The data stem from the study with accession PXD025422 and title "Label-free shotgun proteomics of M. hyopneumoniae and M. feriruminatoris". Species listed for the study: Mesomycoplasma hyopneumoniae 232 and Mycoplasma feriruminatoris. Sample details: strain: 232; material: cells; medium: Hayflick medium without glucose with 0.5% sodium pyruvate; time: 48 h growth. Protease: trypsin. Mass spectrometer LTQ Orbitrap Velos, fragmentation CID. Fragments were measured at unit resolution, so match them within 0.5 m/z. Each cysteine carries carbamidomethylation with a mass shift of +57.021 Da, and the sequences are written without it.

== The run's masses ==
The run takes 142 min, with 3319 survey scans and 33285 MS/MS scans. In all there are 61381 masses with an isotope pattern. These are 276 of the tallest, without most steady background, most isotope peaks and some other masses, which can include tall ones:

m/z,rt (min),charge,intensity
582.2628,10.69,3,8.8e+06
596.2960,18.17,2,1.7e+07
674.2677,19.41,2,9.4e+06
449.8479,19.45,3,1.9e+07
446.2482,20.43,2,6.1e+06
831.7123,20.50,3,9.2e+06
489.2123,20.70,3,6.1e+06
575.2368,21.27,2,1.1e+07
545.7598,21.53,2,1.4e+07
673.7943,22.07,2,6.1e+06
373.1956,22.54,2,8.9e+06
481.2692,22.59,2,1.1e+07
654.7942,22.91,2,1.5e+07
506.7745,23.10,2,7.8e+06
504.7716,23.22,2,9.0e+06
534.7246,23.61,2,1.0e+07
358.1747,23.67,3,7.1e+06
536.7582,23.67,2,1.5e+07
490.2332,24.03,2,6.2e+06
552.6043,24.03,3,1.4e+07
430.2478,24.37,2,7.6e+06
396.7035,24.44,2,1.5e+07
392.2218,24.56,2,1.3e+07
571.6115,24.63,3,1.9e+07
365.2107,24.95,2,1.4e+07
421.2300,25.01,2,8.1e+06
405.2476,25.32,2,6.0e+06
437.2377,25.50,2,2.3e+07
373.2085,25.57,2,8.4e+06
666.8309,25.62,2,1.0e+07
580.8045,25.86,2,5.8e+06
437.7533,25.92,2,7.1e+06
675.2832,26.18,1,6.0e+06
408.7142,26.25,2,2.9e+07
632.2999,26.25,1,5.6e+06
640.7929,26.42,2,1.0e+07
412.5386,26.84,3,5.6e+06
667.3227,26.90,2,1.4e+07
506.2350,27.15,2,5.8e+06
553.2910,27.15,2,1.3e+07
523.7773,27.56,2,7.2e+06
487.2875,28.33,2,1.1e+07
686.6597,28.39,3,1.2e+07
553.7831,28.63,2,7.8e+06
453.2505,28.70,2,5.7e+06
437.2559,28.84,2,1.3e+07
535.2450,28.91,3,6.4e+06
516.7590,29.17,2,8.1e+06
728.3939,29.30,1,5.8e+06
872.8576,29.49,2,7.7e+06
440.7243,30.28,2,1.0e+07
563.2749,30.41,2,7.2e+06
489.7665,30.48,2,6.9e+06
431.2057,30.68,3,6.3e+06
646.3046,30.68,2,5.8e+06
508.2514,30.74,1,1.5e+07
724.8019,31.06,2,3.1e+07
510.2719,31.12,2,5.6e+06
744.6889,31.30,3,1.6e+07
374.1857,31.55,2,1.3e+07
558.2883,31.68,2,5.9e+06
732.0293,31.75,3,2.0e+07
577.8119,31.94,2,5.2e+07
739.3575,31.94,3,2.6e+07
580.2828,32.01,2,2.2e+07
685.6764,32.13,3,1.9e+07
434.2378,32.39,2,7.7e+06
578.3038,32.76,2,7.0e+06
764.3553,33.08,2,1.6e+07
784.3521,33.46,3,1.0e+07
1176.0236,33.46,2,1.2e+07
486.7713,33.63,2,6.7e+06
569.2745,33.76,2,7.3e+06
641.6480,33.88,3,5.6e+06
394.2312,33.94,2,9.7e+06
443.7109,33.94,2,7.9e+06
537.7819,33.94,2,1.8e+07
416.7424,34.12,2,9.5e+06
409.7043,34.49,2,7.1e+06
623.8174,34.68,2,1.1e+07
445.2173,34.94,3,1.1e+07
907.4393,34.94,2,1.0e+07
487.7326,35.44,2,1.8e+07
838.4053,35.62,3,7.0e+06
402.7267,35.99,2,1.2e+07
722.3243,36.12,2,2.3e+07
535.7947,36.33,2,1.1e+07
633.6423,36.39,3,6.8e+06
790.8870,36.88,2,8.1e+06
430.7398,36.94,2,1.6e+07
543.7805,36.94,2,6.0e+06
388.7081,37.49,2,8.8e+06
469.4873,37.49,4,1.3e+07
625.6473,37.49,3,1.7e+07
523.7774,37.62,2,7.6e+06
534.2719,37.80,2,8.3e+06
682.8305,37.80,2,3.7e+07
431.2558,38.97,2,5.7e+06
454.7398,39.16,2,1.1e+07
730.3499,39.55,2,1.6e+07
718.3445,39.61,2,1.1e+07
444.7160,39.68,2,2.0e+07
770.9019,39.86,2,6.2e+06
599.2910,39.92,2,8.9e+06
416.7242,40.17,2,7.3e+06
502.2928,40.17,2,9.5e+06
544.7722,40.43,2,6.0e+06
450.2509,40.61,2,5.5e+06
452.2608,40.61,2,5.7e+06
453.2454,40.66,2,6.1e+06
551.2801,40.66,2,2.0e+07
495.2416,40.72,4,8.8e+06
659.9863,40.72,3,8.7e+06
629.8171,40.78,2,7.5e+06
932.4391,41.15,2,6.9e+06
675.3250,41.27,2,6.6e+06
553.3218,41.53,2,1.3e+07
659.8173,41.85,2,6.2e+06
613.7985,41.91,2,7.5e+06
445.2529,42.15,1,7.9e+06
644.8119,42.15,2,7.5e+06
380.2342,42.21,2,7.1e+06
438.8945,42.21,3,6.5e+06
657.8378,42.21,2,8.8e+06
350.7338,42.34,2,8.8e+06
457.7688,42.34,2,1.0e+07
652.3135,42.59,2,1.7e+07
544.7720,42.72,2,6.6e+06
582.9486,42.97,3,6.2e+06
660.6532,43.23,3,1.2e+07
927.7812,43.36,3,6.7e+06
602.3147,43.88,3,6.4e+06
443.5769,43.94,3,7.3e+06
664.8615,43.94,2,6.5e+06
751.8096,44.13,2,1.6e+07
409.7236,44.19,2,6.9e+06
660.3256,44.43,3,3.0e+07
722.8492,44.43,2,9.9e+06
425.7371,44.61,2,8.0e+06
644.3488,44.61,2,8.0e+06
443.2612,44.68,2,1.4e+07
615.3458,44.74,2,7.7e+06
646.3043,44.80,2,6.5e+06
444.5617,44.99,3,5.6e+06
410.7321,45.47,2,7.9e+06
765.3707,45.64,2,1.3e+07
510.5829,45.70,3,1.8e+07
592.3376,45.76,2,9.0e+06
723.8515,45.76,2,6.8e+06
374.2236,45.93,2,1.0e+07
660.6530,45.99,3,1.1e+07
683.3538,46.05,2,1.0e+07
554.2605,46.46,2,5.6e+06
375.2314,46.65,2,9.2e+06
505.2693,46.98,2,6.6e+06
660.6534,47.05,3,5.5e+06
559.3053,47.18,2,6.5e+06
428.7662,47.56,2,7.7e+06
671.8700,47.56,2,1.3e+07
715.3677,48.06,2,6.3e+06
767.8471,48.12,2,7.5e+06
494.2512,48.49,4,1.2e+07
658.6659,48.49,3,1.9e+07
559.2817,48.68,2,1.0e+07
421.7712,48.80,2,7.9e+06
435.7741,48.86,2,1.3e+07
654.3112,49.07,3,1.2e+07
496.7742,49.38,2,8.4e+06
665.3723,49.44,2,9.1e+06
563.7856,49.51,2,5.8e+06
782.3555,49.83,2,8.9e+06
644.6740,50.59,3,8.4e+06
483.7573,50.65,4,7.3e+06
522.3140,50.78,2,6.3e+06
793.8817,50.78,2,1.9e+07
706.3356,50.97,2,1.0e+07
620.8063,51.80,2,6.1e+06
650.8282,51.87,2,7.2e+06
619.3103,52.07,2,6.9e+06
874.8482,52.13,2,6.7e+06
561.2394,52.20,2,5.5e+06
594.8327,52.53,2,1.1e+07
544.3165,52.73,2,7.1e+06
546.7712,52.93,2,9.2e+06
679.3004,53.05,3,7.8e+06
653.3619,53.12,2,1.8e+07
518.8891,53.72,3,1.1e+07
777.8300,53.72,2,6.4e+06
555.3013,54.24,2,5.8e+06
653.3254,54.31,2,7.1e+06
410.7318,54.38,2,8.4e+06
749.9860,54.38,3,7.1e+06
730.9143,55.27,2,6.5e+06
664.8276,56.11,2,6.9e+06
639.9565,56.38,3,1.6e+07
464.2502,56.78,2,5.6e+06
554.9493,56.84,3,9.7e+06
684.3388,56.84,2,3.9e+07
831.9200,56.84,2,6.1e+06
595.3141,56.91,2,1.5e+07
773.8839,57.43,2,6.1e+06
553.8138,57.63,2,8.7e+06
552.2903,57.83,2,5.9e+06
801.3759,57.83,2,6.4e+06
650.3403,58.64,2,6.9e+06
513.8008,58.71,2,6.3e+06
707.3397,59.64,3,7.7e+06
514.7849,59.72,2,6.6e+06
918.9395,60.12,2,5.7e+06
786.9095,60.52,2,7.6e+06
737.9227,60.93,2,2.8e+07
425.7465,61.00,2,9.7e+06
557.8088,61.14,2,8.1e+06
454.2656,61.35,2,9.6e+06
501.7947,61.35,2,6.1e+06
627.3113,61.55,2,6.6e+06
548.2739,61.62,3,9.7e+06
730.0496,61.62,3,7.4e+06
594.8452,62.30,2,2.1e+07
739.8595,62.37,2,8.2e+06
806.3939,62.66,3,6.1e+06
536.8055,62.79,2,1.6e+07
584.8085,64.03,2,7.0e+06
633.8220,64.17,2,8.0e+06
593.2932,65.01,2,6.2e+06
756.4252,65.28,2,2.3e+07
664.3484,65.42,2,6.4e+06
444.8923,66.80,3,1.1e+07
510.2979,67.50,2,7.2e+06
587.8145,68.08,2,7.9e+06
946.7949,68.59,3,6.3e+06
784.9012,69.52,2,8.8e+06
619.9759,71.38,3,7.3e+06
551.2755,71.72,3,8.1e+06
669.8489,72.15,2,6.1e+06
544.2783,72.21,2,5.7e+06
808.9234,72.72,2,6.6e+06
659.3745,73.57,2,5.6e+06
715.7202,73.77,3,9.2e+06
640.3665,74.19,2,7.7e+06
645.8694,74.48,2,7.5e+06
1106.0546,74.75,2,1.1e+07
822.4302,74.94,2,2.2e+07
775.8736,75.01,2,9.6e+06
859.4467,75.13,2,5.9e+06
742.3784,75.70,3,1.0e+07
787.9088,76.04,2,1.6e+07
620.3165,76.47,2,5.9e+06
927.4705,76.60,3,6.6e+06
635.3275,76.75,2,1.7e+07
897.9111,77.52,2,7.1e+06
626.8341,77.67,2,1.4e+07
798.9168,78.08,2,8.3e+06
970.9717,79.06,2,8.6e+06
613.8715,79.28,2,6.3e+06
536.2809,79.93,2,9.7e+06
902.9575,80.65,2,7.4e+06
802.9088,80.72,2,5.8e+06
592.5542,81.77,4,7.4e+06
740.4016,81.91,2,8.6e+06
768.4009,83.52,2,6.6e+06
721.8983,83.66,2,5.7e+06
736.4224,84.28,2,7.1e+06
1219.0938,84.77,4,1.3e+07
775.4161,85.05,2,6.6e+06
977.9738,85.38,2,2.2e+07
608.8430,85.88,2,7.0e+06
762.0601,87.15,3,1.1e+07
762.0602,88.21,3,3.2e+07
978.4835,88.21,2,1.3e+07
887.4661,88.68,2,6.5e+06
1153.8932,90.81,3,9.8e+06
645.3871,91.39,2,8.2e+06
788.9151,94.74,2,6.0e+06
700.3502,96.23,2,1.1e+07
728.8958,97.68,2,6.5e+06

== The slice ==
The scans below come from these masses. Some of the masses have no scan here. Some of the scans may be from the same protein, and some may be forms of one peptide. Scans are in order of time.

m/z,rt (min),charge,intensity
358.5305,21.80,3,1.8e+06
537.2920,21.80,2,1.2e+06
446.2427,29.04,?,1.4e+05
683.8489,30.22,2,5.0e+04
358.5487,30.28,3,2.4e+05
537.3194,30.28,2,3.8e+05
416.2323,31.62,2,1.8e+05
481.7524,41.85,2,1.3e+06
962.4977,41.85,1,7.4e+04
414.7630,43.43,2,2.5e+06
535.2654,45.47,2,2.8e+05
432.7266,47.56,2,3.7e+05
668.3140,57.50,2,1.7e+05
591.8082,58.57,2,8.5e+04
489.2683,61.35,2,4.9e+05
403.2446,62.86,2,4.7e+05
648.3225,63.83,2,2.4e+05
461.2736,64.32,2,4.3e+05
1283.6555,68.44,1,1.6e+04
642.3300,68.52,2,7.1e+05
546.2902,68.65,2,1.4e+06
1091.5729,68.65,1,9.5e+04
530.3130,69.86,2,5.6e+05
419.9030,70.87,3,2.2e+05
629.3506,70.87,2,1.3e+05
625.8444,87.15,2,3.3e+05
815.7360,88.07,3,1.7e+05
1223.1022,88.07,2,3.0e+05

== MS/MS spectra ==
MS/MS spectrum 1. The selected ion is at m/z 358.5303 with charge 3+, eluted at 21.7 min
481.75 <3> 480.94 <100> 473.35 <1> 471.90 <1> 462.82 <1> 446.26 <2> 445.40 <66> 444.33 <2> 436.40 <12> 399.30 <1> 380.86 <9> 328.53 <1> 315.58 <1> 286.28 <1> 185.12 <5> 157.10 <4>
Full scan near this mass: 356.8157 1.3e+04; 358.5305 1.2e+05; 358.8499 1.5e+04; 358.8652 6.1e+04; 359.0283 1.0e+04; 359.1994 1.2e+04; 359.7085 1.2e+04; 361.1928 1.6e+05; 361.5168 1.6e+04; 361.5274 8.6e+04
Fragment assignments:
mz,ion
157.10,a_2
185.12,b_2
380.86,y_6^2+
436.40,y_7-18^2+
444.33,y_4
445.40,y_7^2+
480.94,y_8^2+
Call: IAECRPISK
Match confidence: confident
Protein: Small ribosomal subunit protein uS17 (rpsQ, Q601K5, Mesomycoplasma hyopneumoniae)

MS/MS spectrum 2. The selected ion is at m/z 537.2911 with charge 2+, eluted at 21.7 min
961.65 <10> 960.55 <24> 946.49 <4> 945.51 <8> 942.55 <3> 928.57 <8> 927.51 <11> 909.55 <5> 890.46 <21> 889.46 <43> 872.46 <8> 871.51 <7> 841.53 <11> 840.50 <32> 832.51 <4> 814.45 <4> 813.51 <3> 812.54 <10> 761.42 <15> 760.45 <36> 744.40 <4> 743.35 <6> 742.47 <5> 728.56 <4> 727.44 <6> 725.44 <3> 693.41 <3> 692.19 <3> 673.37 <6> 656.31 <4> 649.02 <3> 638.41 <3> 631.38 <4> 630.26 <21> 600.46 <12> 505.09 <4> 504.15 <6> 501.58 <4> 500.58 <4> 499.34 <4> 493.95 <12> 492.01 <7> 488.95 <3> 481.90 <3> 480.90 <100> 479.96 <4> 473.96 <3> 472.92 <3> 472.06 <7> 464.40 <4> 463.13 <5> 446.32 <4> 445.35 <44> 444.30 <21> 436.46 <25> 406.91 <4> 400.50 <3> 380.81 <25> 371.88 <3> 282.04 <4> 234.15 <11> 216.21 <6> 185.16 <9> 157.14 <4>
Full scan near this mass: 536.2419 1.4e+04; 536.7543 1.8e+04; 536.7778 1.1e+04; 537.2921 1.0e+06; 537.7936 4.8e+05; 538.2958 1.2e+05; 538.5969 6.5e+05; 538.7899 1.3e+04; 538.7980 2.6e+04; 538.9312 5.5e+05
The same neutral mass as scan 1, in a different charge state and at about the same time. Recurring here: that scan's b_2, y_4, y_6^2+, y_7^2+ and y_8^2+.
Fragment assignments:
mz,ion
157.14,a_2
185.16,b_2
216.21,y_2-18
234.15,y_2
380.81,y_6^2+
436.46,y_7-18^2+
444.30,y_4
445.35,y_7^2+
480.90,y_8^2+
600.46,y_5
630.26,b_5
631.38,b_5 iso1
727.44,b_6
742.47,y_6-18
760.45,y_6
761.42,y_6 iso1
840.50,b_7
841.53,b_7 iso1
871.51,y_7-18
872.46,y_7-17
889.46,y_7
890.46,y_7 iso1
909.55,b_8-18
927.51,b_8
928.57,b_8 iso1
942.55,y_8-18
960.55,y_8
961.65,y_8 iso1
Call: IAECRPISK
Match confidence: confident
Protein: Small ribosomal subunit protein uS17 (rpsQ, Q601K5, Mesomycoplasma hyopneumoniae)

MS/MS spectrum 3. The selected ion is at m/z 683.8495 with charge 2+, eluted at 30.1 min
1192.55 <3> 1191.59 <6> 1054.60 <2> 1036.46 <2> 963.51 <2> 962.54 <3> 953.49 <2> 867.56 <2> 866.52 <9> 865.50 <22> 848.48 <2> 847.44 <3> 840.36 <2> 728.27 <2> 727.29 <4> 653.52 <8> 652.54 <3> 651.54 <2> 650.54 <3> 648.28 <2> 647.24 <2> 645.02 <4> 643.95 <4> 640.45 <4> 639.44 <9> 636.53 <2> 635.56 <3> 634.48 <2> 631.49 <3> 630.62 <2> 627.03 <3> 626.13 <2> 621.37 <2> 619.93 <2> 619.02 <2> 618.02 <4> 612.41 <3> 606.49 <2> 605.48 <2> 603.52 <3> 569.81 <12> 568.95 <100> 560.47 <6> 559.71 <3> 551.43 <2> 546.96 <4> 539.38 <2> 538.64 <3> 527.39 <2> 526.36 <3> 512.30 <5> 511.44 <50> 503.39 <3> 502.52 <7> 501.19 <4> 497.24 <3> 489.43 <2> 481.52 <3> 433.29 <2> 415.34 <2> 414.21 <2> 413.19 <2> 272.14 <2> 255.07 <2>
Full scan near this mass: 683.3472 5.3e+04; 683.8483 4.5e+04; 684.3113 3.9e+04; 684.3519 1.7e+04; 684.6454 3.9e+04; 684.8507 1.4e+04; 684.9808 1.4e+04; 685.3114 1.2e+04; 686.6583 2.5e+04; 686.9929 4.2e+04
Fragment assignments:
mz,ion
413.19,y_3
501.19,b_4
511.44,y_8^2+
526.36,y_4
568.95,y_9^2+
621.37,y_5-18
639.44,y_5
640.45,y_5 iso1
727.29,b_6
728.27,b_6 iso1
840.36,b_7
847.44,y_7-18
865.50,y_7
866.52,y_7 iso1
953.49,b_8
1036.46,b_9-18
1054.60,b_9
1191.59,b_10
1192.55,b_10 iso1
Call: NDDRPEIITHR as its M+1 isotope
Match confidence: confident
Protein: Adenylate kinase (adk, Q601J4, Mesomycoplasma hyopneumoniae)

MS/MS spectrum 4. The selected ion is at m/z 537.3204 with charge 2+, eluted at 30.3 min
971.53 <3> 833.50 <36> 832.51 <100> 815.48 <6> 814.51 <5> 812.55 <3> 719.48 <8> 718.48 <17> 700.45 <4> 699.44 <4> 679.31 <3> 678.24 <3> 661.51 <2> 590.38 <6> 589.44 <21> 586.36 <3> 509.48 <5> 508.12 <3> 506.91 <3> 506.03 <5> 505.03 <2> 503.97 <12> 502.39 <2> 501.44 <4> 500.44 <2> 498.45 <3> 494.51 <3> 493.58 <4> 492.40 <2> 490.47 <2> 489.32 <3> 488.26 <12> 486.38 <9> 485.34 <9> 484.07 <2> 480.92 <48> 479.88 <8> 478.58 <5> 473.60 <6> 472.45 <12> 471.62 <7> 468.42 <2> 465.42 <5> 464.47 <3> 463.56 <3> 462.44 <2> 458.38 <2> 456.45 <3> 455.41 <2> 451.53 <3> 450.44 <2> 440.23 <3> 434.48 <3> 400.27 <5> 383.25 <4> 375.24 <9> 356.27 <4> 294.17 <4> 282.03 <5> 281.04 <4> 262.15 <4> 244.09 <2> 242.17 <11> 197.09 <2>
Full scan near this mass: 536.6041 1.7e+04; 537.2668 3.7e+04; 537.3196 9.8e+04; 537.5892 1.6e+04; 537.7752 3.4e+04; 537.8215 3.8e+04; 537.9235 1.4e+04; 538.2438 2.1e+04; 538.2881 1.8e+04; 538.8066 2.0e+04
Fragment assignments:
mz,ion
242.17,b_2
262.15,y_2
356.27,b_3
375.24,y_3
480.92,y_8^2+
485.34,b_4
488.26,y_4
489.32,y_4 iso1
586.36,b_5
589.44,y_5
590.38,y_5 iso1
699.44,b_6
718.48,y_6
719.48,y_6 iso1
812.55,b_7
814.51,y_7-18
815.48,y_7-17
832.51,y_7
833.50,y_7 iso1
Call: IKNETIISR
Match confidence: confident
Protein: Adenylate kinase (adk, Q601J4, Mesomycoplasma hyopneumoniae)

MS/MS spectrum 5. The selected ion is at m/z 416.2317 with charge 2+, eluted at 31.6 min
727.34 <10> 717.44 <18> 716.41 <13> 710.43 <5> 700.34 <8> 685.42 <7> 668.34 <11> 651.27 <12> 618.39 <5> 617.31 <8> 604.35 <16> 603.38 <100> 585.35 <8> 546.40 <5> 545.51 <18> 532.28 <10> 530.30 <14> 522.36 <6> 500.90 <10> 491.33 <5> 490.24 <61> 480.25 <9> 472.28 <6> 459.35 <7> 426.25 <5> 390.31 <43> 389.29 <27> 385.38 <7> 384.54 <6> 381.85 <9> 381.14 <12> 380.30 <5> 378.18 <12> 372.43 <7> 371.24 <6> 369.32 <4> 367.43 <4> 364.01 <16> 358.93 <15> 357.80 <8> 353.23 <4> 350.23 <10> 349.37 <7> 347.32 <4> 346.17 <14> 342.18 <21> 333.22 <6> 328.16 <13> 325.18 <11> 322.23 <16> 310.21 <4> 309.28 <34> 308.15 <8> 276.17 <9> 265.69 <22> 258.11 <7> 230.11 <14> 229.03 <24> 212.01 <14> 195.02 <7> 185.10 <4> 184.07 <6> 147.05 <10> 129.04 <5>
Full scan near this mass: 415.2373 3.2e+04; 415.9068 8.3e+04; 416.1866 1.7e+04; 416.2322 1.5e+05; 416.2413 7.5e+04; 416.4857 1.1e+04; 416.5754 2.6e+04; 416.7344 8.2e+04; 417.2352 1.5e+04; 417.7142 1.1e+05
Fragment assignments:
mz,ion
129.04,y_1-18
147.05,y_1
212.01,b_2-17
229.03,b_2
258.11,y_2-18
276.17,y_2
325.18,b_3-17
342.18,b_3
371.24,y_3-18
389.29,y_3
426.25,b_4-17
472.28,y_4-18
490.24,y_4
491.33,y_4 iso1
585.35,y_5-18
603.38,y_5
604.35,y_5 iso1
668.34,b_6-17
685.42,b_6
700.34,y_6-17
717.44,y_6
Call: NNLTLEK
Match confidence: confident
Protein: Small ribosomal subunit protein uS17 (rpsQ, Q601K5, Mesomycoplasma hyopneumoniae)

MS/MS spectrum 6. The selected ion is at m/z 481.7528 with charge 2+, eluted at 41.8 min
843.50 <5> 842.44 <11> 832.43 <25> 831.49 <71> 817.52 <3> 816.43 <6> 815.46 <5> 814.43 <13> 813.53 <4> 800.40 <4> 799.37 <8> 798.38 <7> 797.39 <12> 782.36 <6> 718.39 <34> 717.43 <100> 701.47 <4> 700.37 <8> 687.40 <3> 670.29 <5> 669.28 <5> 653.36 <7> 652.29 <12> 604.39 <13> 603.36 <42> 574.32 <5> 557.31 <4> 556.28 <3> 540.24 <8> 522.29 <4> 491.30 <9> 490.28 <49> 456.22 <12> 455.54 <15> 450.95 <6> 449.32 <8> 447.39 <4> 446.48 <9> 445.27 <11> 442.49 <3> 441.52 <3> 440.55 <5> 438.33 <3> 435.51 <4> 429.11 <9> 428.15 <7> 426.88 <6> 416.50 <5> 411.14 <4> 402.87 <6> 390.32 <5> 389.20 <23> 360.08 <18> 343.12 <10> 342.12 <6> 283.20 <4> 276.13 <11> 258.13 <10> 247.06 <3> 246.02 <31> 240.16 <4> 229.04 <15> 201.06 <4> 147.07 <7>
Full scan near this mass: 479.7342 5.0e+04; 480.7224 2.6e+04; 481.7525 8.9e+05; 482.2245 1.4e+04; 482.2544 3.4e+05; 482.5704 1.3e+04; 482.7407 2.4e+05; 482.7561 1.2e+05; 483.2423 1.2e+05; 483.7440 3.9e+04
Compared with scan 5, the neutral mass is about 131.04 Da heavier. Shared peaks include scan 5's y_1, y_2, y_3, y_4, y_5 and y_6. Moved by the same mass: that scan's b_2 to 360.08 (b_3 here), b_6 to 816.43 (b_7 here).
Fragment assignments:
mz,ion
147.07,y_1
229.04,b_2-17
246.02,b_2
258.13,y_2-18
276.13,y_2
342.12,b_3-18
343.12,b_3-17
360.08,b_3
389.20,y_3
390.32,y_3 iso1
456.22,b_4-17
490.28,y_4
491.30,y_4 iso1
556.28,b_5-18
557.31,b_5-17
574.32,b_5
603.36,y_5
604.39,y_5 iso1
669.28,b_6-18
687.40,b_6
700.37,y_6-17
701.47,y_6-17 iso1
717.43,y_6
718.39,y_6 iso1
799.37,b_7-17
800.40,b_7-17 iso1
814.43,y_7-17
815.46,y_7-17 iso1
816.43,b_7
817.52,b_7 iso1
831.49,y_7
832.43,y_7 iso1
Call: MNNLTLEK
Match confidence: confident
Protein: Small ribosomal subunit protein uS17 (rpsQ, Q601K5, Mesomycoplasma hyopneumoniae)

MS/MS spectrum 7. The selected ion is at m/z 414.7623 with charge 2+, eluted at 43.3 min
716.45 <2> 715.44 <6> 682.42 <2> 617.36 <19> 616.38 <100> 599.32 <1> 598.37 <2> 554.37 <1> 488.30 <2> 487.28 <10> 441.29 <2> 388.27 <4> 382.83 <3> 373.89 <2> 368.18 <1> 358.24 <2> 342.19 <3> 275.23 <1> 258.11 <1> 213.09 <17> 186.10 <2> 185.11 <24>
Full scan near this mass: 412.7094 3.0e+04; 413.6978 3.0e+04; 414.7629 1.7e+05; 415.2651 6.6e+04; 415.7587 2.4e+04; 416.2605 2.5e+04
Fragment assignments:
mz,ion
185.11,a_2
213.09,b_2
275.23,y_2
342.19,b_3
388.27,y_3
441.29,b_4
487.28,y_4
488.30,y_4 iso1
554.37,b_5
598.37,y_5-18
616.38,y_5
617.36,y_5 iso1
682.42,b_6
715.44,y_6
716.45,y_6 iso1
Call: LVEVLQK
Match confidence: confident
Protein: Small ribosomal subunit protein uS17 (rpsQ, Q601K5, Mesomycoplasma hyopneumoniae)

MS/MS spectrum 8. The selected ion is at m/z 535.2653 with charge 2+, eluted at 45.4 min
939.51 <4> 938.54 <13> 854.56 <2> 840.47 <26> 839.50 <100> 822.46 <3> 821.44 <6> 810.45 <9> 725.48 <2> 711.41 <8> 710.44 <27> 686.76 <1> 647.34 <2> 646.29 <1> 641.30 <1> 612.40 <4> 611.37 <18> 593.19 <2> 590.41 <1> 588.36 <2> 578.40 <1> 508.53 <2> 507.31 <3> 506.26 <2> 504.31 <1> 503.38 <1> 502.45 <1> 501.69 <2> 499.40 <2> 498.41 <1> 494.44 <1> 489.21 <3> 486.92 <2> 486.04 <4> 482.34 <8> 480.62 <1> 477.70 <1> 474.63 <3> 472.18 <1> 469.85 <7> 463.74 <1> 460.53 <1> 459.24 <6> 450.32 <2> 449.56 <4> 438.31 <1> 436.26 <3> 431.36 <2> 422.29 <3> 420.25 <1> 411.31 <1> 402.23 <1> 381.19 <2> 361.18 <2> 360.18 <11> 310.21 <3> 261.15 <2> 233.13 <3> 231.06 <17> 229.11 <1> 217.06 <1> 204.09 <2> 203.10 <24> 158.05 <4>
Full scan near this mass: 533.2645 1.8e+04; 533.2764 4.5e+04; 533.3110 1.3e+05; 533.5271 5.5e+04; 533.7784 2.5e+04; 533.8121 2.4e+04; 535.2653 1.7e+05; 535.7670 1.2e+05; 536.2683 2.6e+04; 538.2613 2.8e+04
Fragment assignments:
mz,ion
203.10,a_2
231.06,b_2
310.21,y_2
360.18,b_3
361.18,b_3 iso1
381.19,y_3
431.36,a_4
459.24,b_4
469.85,y_8^2+
482.34,y_4
611.37,y_5
612.40,y_5 iso1
710.44,y_6
711.41,y_6 iso1
821.44,y_7-18
839.50,y_7
840.47,y_7 iso1
938.54,y_8
939.51,y_8 iso1
Call: MVEVETAYK
Match confidence: confident
Protein: Small ribosomal subunit protein uS17 (rpsQ, Q601K5, Mesomycoplasma hyopneumoniae)

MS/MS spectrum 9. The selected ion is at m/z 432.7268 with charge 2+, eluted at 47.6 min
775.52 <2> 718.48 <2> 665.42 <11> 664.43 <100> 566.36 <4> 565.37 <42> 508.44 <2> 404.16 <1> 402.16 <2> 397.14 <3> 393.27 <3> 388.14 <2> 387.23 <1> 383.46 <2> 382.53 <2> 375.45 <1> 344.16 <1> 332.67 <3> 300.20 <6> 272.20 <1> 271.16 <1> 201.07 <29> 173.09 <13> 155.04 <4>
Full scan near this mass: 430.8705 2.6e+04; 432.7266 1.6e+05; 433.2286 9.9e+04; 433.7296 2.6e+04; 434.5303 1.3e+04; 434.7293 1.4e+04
Fragment assignments:
mz,ion
173.09,a_2
201.07,b_2
300.20,b_3
332.67,y_6^2+
393.27,y_3
397.14,y_7^2+
565.37,y_5
566.36,y_5 iso1
664.43,y_6
665.42,y_6 iso1
718.48,b_7
775.52,y_7-18
Call: AEVGDFVK
Match confidence: confident
Protein: Small ribosomal subunit protein uS17 (rpsQ, Q601K5, Mesomycoplasma hyopneumoniae)

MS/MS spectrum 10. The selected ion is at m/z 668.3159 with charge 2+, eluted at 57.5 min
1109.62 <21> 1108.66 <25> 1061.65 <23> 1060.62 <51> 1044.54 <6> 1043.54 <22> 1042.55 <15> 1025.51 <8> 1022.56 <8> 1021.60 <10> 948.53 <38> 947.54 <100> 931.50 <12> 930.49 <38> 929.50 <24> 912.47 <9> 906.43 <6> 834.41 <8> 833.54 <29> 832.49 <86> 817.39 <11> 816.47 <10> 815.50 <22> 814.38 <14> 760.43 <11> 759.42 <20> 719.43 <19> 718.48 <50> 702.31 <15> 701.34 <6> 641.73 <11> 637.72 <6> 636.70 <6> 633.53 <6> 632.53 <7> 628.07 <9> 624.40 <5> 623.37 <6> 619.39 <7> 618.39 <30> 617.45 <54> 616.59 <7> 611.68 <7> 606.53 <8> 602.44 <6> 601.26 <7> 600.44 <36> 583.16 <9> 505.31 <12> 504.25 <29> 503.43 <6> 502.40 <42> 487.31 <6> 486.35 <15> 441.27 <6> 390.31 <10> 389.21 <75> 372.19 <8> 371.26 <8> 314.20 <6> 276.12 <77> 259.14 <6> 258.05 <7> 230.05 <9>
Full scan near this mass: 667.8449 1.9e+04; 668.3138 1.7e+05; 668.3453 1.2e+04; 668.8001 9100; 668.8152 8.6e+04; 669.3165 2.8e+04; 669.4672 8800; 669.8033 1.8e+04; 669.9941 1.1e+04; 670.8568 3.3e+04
Fragment assignments:
mz,ion
258.05,b_2-18
276.12,b_2
371.26,y_3-18 or b_3-18
389.21,b_3
390.31,b_3 iso1
486.35,b_4-18
487.31,b_4-18 iso1
502.40,y_4
503.43,y_4 iso1
504.25,b_4
505.31,b_4 iso1
600.44,y_5-17
617.45,y_5
701.34,b_6-18
702.31,b_6-17
718.48,y_6
815.50,y_7-17
816.47,y_7-17 iso1
817.39,b_7-17
832.49,y_7
833.54,y_7 iso1
929.50,y_8-18 or b_8-18
930.49,y_8-17 or b_8-17
947.54,y_8
948.53,y_8 iso1
1042.55,b_9-18
1043.54,b_9-17
1044.54,b_9-17 iso1
1060.62,y_9
1061.65,y_9 iso1
Call: CDLDNTDLITR
Match confidence: confident
Protein: Adenylate kinase (adk, Q601J4, Mesomycoplasma hyopneumoniae)

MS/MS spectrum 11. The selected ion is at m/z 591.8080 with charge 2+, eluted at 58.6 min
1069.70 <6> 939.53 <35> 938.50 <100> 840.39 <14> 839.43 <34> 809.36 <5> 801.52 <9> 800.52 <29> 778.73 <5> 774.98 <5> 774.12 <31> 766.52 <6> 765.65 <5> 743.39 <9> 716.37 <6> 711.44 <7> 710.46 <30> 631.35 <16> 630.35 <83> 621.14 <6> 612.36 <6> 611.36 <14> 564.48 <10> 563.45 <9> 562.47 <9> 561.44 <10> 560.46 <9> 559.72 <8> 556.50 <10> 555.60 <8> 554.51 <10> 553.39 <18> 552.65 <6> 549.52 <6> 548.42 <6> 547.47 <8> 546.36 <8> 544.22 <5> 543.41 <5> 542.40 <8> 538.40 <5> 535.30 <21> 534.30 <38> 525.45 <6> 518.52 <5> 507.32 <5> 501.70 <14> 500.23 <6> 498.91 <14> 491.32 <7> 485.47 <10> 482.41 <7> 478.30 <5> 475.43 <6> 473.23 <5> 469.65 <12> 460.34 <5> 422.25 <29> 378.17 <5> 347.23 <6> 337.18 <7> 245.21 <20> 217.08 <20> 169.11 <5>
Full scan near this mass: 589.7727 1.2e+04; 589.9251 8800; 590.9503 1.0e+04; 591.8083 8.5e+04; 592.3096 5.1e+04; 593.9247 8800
Relative to scan 8, this peptide measures about 113.09 Da heavier. Shared peaks include scan 8's y_4, y_5, y_6, y_7 and y_8. Moved by the same mass: that scan's b_3 to 473.23 (b_4 here).
Fragment assignments:
mz,ion
217.08,a_2
245.21,b_2
473.23,b_4
482.41,y_4
611.36,y_5
612.36,y_5 iso1
710.46,y_6
711.44,y_6 iso1
839.43,y_7
840.39,y_7 iso1
938.50,y_8
939.53,y_8 iso1
1069.70,y_9
Call: IMVEVETAYK
Match confidence: confident
Protein: Small ribosomal subunit protein uS17 (rpsQ, Q601K5, Mesomycoplasma hyopneumoniae)

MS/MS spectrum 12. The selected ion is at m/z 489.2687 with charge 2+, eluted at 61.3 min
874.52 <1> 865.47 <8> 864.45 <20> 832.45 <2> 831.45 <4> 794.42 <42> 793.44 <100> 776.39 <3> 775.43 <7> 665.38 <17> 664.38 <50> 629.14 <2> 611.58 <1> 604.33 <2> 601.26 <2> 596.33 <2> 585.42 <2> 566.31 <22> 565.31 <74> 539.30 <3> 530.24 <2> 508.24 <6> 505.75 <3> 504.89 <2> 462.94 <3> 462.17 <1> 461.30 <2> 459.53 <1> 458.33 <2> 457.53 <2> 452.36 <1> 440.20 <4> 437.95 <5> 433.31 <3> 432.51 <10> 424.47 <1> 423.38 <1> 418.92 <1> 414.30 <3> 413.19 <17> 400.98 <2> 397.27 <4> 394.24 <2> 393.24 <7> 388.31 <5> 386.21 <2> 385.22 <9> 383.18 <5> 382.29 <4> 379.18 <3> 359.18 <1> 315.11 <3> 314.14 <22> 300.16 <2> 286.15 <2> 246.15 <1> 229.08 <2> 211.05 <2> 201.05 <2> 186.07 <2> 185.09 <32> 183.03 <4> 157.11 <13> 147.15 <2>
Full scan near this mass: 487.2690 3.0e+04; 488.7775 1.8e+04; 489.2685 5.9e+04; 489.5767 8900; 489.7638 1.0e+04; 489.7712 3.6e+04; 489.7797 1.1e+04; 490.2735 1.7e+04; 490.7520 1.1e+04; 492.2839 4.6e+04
Against scan 9, this peptide measures about 113.08 Da heavier. The peaks in common include that scan's y_3, y_5, y_6 and y_7^2+. Moved by the same mass: that scan's b_2 to 314.14 (b_3 here), b_3 to 413.19 (b_4 here), b_7 to 831.45 (b_8 here).
Fragment assignments:
mz,ion
147.15,y_1
157.11,a_2
185.09,b_2
314.14,b_3
385.22,a_4
393.24,y_3
394.24,y_3 iso1
397.27,y_7^2+
413.19,b_4
414.30,b_4 iso1
508.24,y_4
565.31,y_5
566.31,y_5 iso1
664.38,y_6
665.38,y_6 iso1
775.43,y_7-18
793.44,y_7
794.42,y_7 iso1
831.45,b_8
832.45,b_8 iso1
864.45,y_8
865.47,y_8 iso1
Call: LAEVGDFVK
Match confidence: confident
Protein: Small ribosomal subunit protein uS17 (rpsQ, Q601K5, Mesomycoplasma hyopneumoniae)

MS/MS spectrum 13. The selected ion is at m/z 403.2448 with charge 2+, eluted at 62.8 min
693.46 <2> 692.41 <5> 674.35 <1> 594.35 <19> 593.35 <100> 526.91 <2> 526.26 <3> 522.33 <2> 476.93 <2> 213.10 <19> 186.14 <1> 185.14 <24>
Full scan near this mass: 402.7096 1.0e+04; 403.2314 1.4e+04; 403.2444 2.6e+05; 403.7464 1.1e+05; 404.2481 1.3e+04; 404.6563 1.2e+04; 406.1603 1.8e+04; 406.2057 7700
Fragment assignments:
mz,ion
185.14,a_2
213.10,b_2
522.33,y_4
593.35,y_5
594.35,y_5 iso1
674.35,y_6-18
692.41,y_6
693.46,y_6 iso1
Call: LVADFIK
Match confidence: confident
Protein: Adenylate kinase (adk, Q601J4, Mesomycoplasma hyopneumoniae)

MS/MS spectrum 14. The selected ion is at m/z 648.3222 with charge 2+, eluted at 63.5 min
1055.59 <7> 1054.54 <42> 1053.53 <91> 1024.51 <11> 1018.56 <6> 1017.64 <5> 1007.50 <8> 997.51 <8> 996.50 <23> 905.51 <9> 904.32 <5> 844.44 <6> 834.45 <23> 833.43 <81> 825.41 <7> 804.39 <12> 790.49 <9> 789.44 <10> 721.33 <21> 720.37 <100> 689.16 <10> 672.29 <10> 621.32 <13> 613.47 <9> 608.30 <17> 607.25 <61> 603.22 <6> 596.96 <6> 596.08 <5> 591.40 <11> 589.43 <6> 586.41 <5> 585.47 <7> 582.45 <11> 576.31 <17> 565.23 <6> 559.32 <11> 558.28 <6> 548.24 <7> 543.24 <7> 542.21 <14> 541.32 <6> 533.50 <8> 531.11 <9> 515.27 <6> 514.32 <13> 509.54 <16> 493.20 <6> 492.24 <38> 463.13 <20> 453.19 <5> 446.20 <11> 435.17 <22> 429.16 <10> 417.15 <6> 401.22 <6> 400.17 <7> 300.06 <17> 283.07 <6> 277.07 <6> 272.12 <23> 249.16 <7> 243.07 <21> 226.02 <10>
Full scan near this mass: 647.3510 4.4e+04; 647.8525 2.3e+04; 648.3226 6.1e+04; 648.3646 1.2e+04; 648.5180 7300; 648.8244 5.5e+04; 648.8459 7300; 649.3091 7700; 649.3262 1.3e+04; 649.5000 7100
Fragment assignments:
mz,ion
226.02,b_2-17
243.07,b_2
272.12,y_2 or a_3
283.07,b_3-17
300.06,b_3
435.17,y_3 or a_4
446.20,b_4-17
463.13,b_4
492.24,y_4
493.20,y_4 iso1
548.24,a_5
558.28,b_5-18
559.32,b_5-17
576.31,b_5
582.45,y_10-18^2+
591.40,y_10^2+
607.25,y_5
608.30,y_5 iso1
672.29,b_6-17
720.37,y_6
721.33,y_6 iso1
804.39,b_7
833.43,y_7
834.45,y_7 iso1
844.44,b_8-17
996.50,y_8
997.51,y_8 iso1
1007.50,b_9-17
1024.51,b_9
1053.53,y_9
1054.54,y_9 iso1
Call: NQGYILDGYPR
Match confidence: confident
Protein: Adenylate kinase (adk, Q601J4, Mesomycoplasma hyopneumoniae)

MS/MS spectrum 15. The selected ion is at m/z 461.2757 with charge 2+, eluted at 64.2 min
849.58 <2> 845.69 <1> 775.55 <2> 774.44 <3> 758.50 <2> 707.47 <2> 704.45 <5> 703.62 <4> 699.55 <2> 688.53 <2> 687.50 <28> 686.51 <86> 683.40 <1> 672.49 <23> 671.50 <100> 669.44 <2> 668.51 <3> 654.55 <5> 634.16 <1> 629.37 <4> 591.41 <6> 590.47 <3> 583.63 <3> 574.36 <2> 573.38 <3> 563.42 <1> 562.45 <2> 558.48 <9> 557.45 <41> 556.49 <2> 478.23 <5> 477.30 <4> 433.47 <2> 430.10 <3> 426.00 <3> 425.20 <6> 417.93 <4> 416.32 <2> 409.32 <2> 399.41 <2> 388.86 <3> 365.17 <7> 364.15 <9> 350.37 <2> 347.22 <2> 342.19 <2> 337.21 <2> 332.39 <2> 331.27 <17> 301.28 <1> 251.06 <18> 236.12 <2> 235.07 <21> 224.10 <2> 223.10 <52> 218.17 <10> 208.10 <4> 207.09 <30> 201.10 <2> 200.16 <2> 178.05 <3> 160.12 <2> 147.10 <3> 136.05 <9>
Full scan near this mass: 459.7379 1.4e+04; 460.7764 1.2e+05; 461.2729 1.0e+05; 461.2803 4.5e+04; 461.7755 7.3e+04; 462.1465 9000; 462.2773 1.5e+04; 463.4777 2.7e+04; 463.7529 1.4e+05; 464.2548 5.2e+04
Fragment assignments:
mz,ion
136.05,imm(Y)
147.10,y_1
218.17,y_2
223.10,a_2
251.06,b_2
331.27,y_3
365.17,b_3
417.93,y_7^2+
478.23,b_4
557.45,y_5
558.48,y_5 iso1
573.38,b_5-18
591.41,b_5
671.50,y_6
672.49,y_6 iso1
686.51,b_6-18
687.50,b_6-18 iso1
704.45,b_6
758.50,b_7-17
Call: SYNLLLAK
Match confidence: confident
Protein: Adenylate kinase (adk, Q601J4, Mesomycoplasma hyopneumoniae)

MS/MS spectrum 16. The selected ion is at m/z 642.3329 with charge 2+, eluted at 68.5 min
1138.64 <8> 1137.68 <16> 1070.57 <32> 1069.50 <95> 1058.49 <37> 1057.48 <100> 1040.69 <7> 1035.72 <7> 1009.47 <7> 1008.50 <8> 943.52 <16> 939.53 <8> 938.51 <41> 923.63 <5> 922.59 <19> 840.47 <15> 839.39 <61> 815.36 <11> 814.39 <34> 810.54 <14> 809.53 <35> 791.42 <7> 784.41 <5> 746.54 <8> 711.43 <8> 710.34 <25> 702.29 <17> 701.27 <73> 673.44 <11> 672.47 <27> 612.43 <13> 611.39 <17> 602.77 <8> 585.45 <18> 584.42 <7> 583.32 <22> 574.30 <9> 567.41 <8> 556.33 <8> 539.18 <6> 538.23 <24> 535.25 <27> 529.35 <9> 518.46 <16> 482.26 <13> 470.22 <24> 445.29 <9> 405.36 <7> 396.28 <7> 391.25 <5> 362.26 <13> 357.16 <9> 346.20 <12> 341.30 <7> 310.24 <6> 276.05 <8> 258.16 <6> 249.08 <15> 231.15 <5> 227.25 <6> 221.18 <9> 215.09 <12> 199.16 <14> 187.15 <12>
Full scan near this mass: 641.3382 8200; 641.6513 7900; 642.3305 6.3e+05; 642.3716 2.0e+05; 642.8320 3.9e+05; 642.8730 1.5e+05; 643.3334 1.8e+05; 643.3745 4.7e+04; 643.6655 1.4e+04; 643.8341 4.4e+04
Against scan 11, the neutral mass is about 101.05 Da heavier. Recurring here: scan 11's y_4, y_5, y_6, y_7, y_8 and y_9. Shifted by that mass: scan 11's b_2 to 346.20 (b_3 here), b_4 to 574.30 (b_5 here).
Fragment assignments:
mz,ion
187.15,a_2
215.09,b_2
310.24,y_2
346.20,b_3
445.29,b_4
470.22,y_8^2+
482.26,y_4
535.25,y_9^2+
556.33,b_5-18
574.30,b_5
611.39,y_5
710.34,y_6
711.43,y_6 iso1
784.41,b_7-18
839.39,y_7
840.47,y_7 iso1
938.51,y_8
939.53,y_8 iso1
1069.50,y_9
1070.57,y_9 iso1
1137.68,b_10
1138.64,b_10 iso1
Call: TIMVEVETAYK
Match confidence: confident
Protein: Small ribosomal subunit protein uS17 (rpsQ, Q601K5, Mesomycoplasma hyopneumoniae)

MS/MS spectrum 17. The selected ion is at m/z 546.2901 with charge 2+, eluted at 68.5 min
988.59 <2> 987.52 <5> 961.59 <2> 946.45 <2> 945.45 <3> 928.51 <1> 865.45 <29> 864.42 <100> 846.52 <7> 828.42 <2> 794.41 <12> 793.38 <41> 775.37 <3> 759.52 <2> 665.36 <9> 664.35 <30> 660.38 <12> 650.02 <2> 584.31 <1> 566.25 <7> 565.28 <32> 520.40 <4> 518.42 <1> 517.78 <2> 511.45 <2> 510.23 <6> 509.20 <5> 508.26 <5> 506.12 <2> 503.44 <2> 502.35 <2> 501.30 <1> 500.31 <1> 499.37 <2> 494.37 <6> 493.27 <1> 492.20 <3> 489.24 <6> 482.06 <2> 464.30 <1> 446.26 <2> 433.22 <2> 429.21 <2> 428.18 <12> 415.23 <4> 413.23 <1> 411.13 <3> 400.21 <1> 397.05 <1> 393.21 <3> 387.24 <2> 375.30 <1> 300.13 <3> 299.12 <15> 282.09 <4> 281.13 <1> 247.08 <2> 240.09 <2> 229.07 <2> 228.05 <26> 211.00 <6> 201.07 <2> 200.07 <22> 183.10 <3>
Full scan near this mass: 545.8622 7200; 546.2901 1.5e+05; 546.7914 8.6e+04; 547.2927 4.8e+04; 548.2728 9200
Compared with scan 12, this peptide measures about 114.04 Da heavier. Shared peaks include that scan's y_3, y_4, y_5, y_6, y_7 and y_8. Moved by the same mass: that scan's b_2 to 299.12 (b_3 here), b_3 to 428.18 (b_4 here), b_8 to 945.45 (b_9 here).
Fragment assignments:
mz,ion
200.07,a_2
211.00,b_2-17
228.05,b_2
282.09,b_3-17
299.12,b_3
393.21,y_3
411.13,b_4-17
428.18,b_4
429.21,b_4 iso1
489.24,y_9^2+
508.26,y_4
509.20,b_5-18
510.23,b_5-17
565.28,y_5
584.31,b_6
664.35,y_6
665.36,y_6 iso1
775.37,y_7-18
793.38,y_7
794.41,y_7 iso1
864.42,y_8
865.45,y_8 iso1
945.45,b_9
946.45,b_9 iso1
Call: NLAEVGDFVK
Match confidence: confident
Protein: Small ribosomal subunit protein uS17 (rpsQ, Q601K5, Mesomycoplasma hyopneumoniae)

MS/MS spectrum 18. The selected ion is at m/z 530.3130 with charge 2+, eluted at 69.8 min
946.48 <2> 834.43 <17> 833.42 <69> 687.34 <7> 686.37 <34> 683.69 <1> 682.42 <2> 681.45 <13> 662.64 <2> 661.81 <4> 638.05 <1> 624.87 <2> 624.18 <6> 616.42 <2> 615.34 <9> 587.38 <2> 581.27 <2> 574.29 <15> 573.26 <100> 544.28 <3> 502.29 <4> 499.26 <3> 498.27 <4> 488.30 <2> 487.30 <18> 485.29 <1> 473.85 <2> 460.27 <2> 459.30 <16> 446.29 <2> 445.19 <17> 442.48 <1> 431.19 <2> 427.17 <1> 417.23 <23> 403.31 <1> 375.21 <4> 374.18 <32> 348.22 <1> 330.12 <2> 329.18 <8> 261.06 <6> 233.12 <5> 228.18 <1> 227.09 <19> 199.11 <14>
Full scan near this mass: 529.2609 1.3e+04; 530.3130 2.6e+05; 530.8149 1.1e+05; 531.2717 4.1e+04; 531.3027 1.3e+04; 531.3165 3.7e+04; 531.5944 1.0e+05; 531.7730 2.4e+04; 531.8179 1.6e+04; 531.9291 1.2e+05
Fragment assignments:
mz,ion
199.11,a_2
227.09,b_2
374.18,b_3
375.21,b_3 iso1
417.23,y_9^2+
427.17,y_5-18
445.19,y_5
446.29,y_5 iso1
459.30,a_4
473.85,y_10^2+
487.30,b_4
488.30,b_4 iso1
498.27,y_6-18
544.28,b_5
573.26,y_7
574.29,y_7 iso1
615.34,b_6
616.42,b_6 iso1
686.37,y_8
687.34,y_8 iso1
833.42,y_9
834.43,y_9 iso1
946.48,y_10
Call: ILFIGAPGSGK
Match confidence: confident
Protein: Adenylate kinase (adk, Q601J4, Mesomycoplasma hyopneumoniae)

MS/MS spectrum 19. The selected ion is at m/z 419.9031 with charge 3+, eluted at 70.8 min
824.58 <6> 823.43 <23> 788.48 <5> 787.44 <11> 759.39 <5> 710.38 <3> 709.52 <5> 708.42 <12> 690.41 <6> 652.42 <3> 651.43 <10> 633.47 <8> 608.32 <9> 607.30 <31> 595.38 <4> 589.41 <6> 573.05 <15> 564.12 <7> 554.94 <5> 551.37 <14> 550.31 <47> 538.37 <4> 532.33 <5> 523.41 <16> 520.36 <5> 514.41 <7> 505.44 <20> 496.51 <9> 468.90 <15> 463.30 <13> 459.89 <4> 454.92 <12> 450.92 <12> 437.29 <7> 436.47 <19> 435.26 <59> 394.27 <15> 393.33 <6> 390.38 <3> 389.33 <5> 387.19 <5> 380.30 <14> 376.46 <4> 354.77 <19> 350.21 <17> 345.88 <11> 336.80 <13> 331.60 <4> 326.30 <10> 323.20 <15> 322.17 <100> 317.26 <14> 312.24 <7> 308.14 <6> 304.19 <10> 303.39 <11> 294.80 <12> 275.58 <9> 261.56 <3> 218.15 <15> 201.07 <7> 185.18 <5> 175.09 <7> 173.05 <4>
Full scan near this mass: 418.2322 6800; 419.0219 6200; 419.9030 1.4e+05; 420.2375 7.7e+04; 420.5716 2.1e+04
Fragment assignments:
mz,ion
175.09,y_1
185.18,a_2
218.15,y_3^2+
275.58,b_5^2+ or y_4^2+
317.26,b_6-18^2+
322.17,y_2
326.30,b_6^2+
345.88,b_7-18^2+ or y_6-18^2+
350.21,b_3
354.77,y_6^2+ or b_7^2+
435.26,y_3
454.92,y_8^2+
463.30,b_4
468.90,b_9^2+
523.41,y_9^2+
550.31,y_4
551.37,y_4 iso1
573.05,y_10^2+
607.30,y_5
608.32,y_5 iso1
651.43,b_6
652.42,b_6 iso1
708.42,b_7 or y_6
823.43,b_8
824.58,b_8 iso1
Call: LVHISTGDLFR
Match confidence: confident
Protein: Adenylate kinase (adk, Q601J4, Mesomycoplasma hyopneumoniae)

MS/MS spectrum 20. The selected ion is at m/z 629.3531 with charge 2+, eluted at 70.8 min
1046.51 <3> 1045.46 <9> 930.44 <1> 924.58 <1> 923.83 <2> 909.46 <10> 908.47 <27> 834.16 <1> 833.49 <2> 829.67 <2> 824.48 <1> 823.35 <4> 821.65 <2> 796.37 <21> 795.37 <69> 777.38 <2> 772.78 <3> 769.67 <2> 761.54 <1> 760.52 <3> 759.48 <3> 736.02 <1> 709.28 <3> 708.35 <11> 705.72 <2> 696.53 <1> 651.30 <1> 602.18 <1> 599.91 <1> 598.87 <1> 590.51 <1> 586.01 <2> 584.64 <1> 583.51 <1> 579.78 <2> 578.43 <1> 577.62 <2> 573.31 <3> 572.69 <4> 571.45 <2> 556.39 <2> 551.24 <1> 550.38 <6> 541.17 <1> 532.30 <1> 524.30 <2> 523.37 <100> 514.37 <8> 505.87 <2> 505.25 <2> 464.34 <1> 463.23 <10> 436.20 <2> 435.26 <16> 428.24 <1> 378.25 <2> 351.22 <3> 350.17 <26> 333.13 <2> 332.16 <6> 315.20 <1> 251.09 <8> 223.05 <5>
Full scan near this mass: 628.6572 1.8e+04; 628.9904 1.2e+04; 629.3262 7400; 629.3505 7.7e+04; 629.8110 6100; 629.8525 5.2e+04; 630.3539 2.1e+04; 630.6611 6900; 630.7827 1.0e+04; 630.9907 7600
Same neutral mass as scan 19, in a different charge state and at about the same time. Recurring here: that scan's b_3, b_4, b_8, y_3, y_9^2+ and y_10^2+.
Fragment assignments:
mz,ion
332.16,b_3-18
350.17,b_3
351.22,b_3 iso1
435.26,y_3
436.20,y_3 iso1
463.23,b_4
464.34,b_4 iso1
514.37,y_9-18^2+
523.37,y_9^2+
572.69,y_10^2+
708.35,y_6 or b_7
777.38,y_7-18
795.37,y_7
796.37,y_7 iso1
823.35,b_8
824.48,b_8 iso1
908.47,y_8
909.46,y_8 iso1
1045.46,y_9
1046.51,y_9 iso1
Call: LVHISTGDLFR
Match confidence: confident
Protein: Adenylate kinase (adk, Q601J4, Mesomycoplasma hyopneumoniae)

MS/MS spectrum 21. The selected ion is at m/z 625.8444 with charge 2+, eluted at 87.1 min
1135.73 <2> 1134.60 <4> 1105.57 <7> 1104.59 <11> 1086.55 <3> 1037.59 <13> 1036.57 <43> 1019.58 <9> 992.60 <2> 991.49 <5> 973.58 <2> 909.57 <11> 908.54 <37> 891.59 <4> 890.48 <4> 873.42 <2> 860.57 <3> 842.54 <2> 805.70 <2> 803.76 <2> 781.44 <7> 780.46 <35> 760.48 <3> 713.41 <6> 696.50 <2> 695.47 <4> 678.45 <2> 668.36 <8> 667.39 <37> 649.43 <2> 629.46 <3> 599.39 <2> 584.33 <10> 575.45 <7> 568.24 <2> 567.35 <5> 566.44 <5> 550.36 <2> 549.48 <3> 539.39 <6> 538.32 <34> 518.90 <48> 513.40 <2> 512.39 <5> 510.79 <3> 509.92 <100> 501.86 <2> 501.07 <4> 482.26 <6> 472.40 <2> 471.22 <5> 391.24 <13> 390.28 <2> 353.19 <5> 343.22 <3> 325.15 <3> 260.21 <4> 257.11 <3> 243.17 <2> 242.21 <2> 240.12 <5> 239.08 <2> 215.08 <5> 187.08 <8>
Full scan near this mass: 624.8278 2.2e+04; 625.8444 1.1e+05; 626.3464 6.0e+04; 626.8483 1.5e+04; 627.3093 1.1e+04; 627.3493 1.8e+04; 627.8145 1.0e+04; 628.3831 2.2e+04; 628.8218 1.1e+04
Fragment assignments:
mz,ion
187.08,a_2
215.08,b_2
242.21,y_2-18
260.21,y_2
343.22,b_3
391.24,y_3
471.22,b_4
472.40,b_4 iso1
509.92,y_8-18^2+
518.90,y_8^2+
538.32,y_4
539.39,y_4 iso1
567.35,b_5-17
568.24,b_5-17 iso1
575.45,y_9^2+
584.33,b_5
667.39,y_5
668.36,y_5 iso1
695.47,b_6-18
713.41,b_6
780.46,y_6
781.44,y_6 iso1
860.57,b_7
890.48,y_7-18
908.54,y_7
909.57,y_7 iso1
973.58,b_8-18
991.49,b_8
992.60,b_8 iso1
1019.58,y_8-17
1036.57,y_8
1037.59,y_8 iso1
1086.55,b_9-18
1104.59,b_9
1105.57,b_9 iso1
Call: TLQQLEFMIK
Match confidence: confident
Protein: Adenylate kinase (adk, Q601J4, Mesomycoplasma hyopneumoniae)

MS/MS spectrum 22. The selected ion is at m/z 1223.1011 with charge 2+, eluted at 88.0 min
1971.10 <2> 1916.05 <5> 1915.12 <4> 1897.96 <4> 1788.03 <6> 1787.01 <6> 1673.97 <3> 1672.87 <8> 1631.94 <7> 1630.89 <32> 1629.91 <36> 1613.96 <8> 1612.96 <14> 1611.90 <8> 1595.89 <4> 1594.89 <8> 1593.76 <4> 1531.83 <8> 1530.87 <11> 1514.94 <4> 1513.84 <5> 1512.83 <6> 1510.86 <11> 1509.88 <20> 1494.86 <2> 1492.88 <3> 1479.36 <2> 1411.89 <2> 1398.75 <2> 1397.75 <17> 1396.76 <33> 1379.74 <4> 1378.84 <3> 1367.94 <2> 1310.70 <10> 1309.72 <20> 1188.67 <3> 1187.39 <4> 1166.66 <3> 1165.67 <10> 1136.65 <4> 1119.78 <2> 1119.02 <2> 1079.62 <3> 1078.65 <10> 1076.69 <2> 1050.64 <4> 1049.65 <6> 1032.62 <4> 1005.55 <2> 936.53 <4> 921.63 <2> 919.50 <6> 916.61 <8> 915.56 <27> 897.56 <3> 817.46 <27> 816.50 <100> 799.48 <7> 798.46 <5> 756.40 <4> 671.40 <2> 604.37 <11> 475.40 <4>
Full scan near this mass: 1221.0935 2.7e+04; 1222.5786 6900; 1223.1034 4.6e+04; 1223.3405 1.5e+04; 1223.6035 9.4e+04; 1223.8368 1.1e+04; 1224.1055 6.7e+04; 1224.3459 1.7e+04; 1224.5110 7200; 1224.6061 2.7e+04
Fragment assignments:
mz,ion
475.40,y_4
604.37,y_5
756.40,b_7-17
798.46,y_7-18
799.48,y_7-17
816.50,y_7
817.46,y_7 iso1
897.56,y_8-18
915.56,y_8
916.61,y_8 iso1
919.50,b_8-17
936.53,b_8
1005.55,y_18-18^2+
1032.62,b_9-17
1049.65,b_9
1050.64,b_9 iso1
1078.65,y_9
1079.62,y_9 iso1
1136.65,b_10
1165.67,y_10
1166.66,y_10 iso1
1309.72,y_12
1310.70,y_12 iso1
1378.84,y_13-18
1379.74,y_13-17
1396.76,y_13
1397.75,y_13 iso1
1492.88,y_14-17
1509.88,y_14
1510.86,y_14 iso1
1512.83,b_14-18
1530.87,b_14
1531.83,b_14 iso1
1611.90,b_15-18
1612.96,b_15-17
1613.96,b_15-17 iso1
1629.91,b_15
1630.89,b_15 iso1
1672.87,y_15
1673.97,y_15 iso1
1787.01,y_16
1788.03,y_16 iso1
1897.96,y_17-17
1915.12,y_17
1916.05,y_17 iso1
1971.10,b_18
Call: FAAQIQNYLSSGSYVPDEITNK
Match confidence: confident
Protein: Adenylate kinase (adk, Q601J4, Mesomycoplasma hyopneumoniae)

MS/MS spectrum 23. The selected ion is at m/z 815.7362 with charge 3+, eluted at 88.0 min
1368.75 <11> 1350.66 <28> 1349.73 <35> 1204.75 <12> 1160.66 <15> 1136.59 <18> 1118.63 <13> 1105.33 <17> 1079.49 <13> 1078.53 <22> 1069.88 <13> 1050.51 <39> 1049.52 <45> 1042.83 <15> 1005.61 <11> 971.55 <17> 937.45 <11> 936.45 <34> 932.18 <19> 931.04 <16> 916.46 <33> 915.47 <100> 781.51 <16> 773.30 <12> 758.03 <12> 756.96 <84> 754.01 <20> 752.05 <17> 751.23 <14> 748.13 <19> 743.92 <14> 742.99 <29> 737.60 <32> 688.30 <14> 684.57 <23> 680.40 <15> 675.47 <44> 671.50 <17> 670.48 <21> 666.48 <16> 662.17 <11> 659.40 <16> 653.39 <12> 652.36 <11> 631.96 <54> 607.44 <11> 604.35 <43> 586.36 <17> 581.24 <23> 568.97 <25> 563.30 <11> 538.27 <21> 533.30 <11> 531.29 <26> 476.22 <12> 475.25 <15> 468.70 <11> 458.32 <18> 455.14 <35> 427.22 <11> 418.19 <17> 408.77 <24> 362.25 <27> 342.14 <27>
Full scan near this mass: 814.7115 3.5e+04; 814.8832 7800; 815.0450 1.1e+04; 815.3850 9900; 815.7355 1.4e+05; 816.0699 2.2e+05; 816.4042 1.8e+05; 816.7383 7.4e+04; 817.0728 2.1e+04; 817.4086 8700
The same neutral mass as scan 22, at another charge and at about the same time. Recurring here: scan 22's b_8, b_9, b_10, y_4, y_5, y_8 and y_9.
Fragment assignments:
mz,ion
362.25,y_3
408.77,y_7^2+
418.19,b_4
458.32,y_8^2+ or y_4-17
475.25,y_4
531.29,b_5
586.36,y_5-18
604.35,y_5
631.96,b_12-18^2+
659.40,b_6
675.47,b_13-18^2+
684.57,b_13^2+
756.96,b_14-18^2+
773.30,b_7
915.47,y_8
916.46,y_8 iso1
936.45,b_8
937.45,b_8 iso1
1005.61,y_18-18^2+
1042.83,b_19^2+
1049.52,b_9
1078.53,y_9
1079.49,y_9 iso1
1118.63,b_10-18
1136.59,b_10
Call: FAAQIQNYLSSGSYVPDEITNK
Match confidence: confident
Protein: Adenylate kinase (adk, Q601J4, Mesomycoplasma hyopneumoniae)

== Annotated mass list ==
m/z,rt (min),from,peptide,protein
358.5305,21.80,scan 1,IAECRPISK,rpsQ
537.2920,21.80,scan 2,IAECRPISK,rpsQ
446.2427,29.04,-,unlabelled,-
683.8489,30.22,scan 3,NDDRPEIITHR as its M+1 isotope,adk
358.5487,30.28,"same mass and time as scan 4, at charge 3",IKNETIISR,adk
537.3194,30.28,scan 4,IKNETIISR,adk
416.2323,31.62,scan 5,NNLTLEK,rpsQ
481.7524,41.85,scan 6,MNNLTLEK,rpsQ
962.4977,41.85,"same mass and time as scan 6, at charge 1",MNNLTLEK,rpsQ
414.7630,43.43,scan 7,LVEVLQK,rpsQ
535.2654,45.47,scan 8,MVEVETAYK,rpsQ
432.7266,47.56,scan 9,AEVGDFVK,rpsQ
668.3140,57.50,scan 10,CDLDNTDLITR,adk
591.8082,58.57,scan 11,IMVEVETAYK,rpsQ
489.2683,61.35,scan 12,LAEVGDFVK,rpsQ
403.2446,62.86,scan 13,LVADFIK,adk
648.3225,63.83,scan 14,NQGYILDGYPR,adk
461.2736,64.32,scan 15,SYNLLLAK,adk
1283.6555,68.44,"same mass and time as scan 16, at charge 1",TIMVEVETAYK,rpsQ
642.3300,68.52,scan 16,TIMVEVETAYK,rpsQ
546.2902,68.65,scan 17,NLAEVGDFVK,rpsQ
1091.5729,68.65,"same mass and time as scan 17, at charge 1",NLAEVGDFVK,rpsQ
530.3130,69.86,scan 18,ILFIGAPGSGK,adk
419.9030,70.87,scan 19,LVHISTGDLFR,adk
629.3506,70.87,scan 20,LVHISTGDLFR,adk
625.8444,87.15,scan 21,TLQQLEFMIK,adk
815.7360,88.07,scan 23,FAAQIQNYLSSGSYVPDEITNK,adk
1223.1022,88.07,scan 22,FAAQIQNYLSSGSYVPDEITNK,adk

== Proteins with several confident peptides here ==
- Scans 1, 2, 5, 6, 7, 8, 9, 11, 12, 16 and 17: 10 peptides of Small ribosomal subunit protein uS17 (rpsQ, Q601K5, Mesomycoplasma hyopneumoniae). These scans cover residues 4-11, 33-43, 64-82 and 88-94 of its 98 residues.
- Scans 3, 4, 10, 13, 14, 15, 18, 19, 20, 21, 22 and 23: 10 peptides of Adenylate kinase (adk, Q601J4, Mesomycoplasma hyopneumoniae). These scans cover residues 7-17, 30-40, 49-77, 82-102, 115-123, 136-143 and 150-171 of its 212 residues.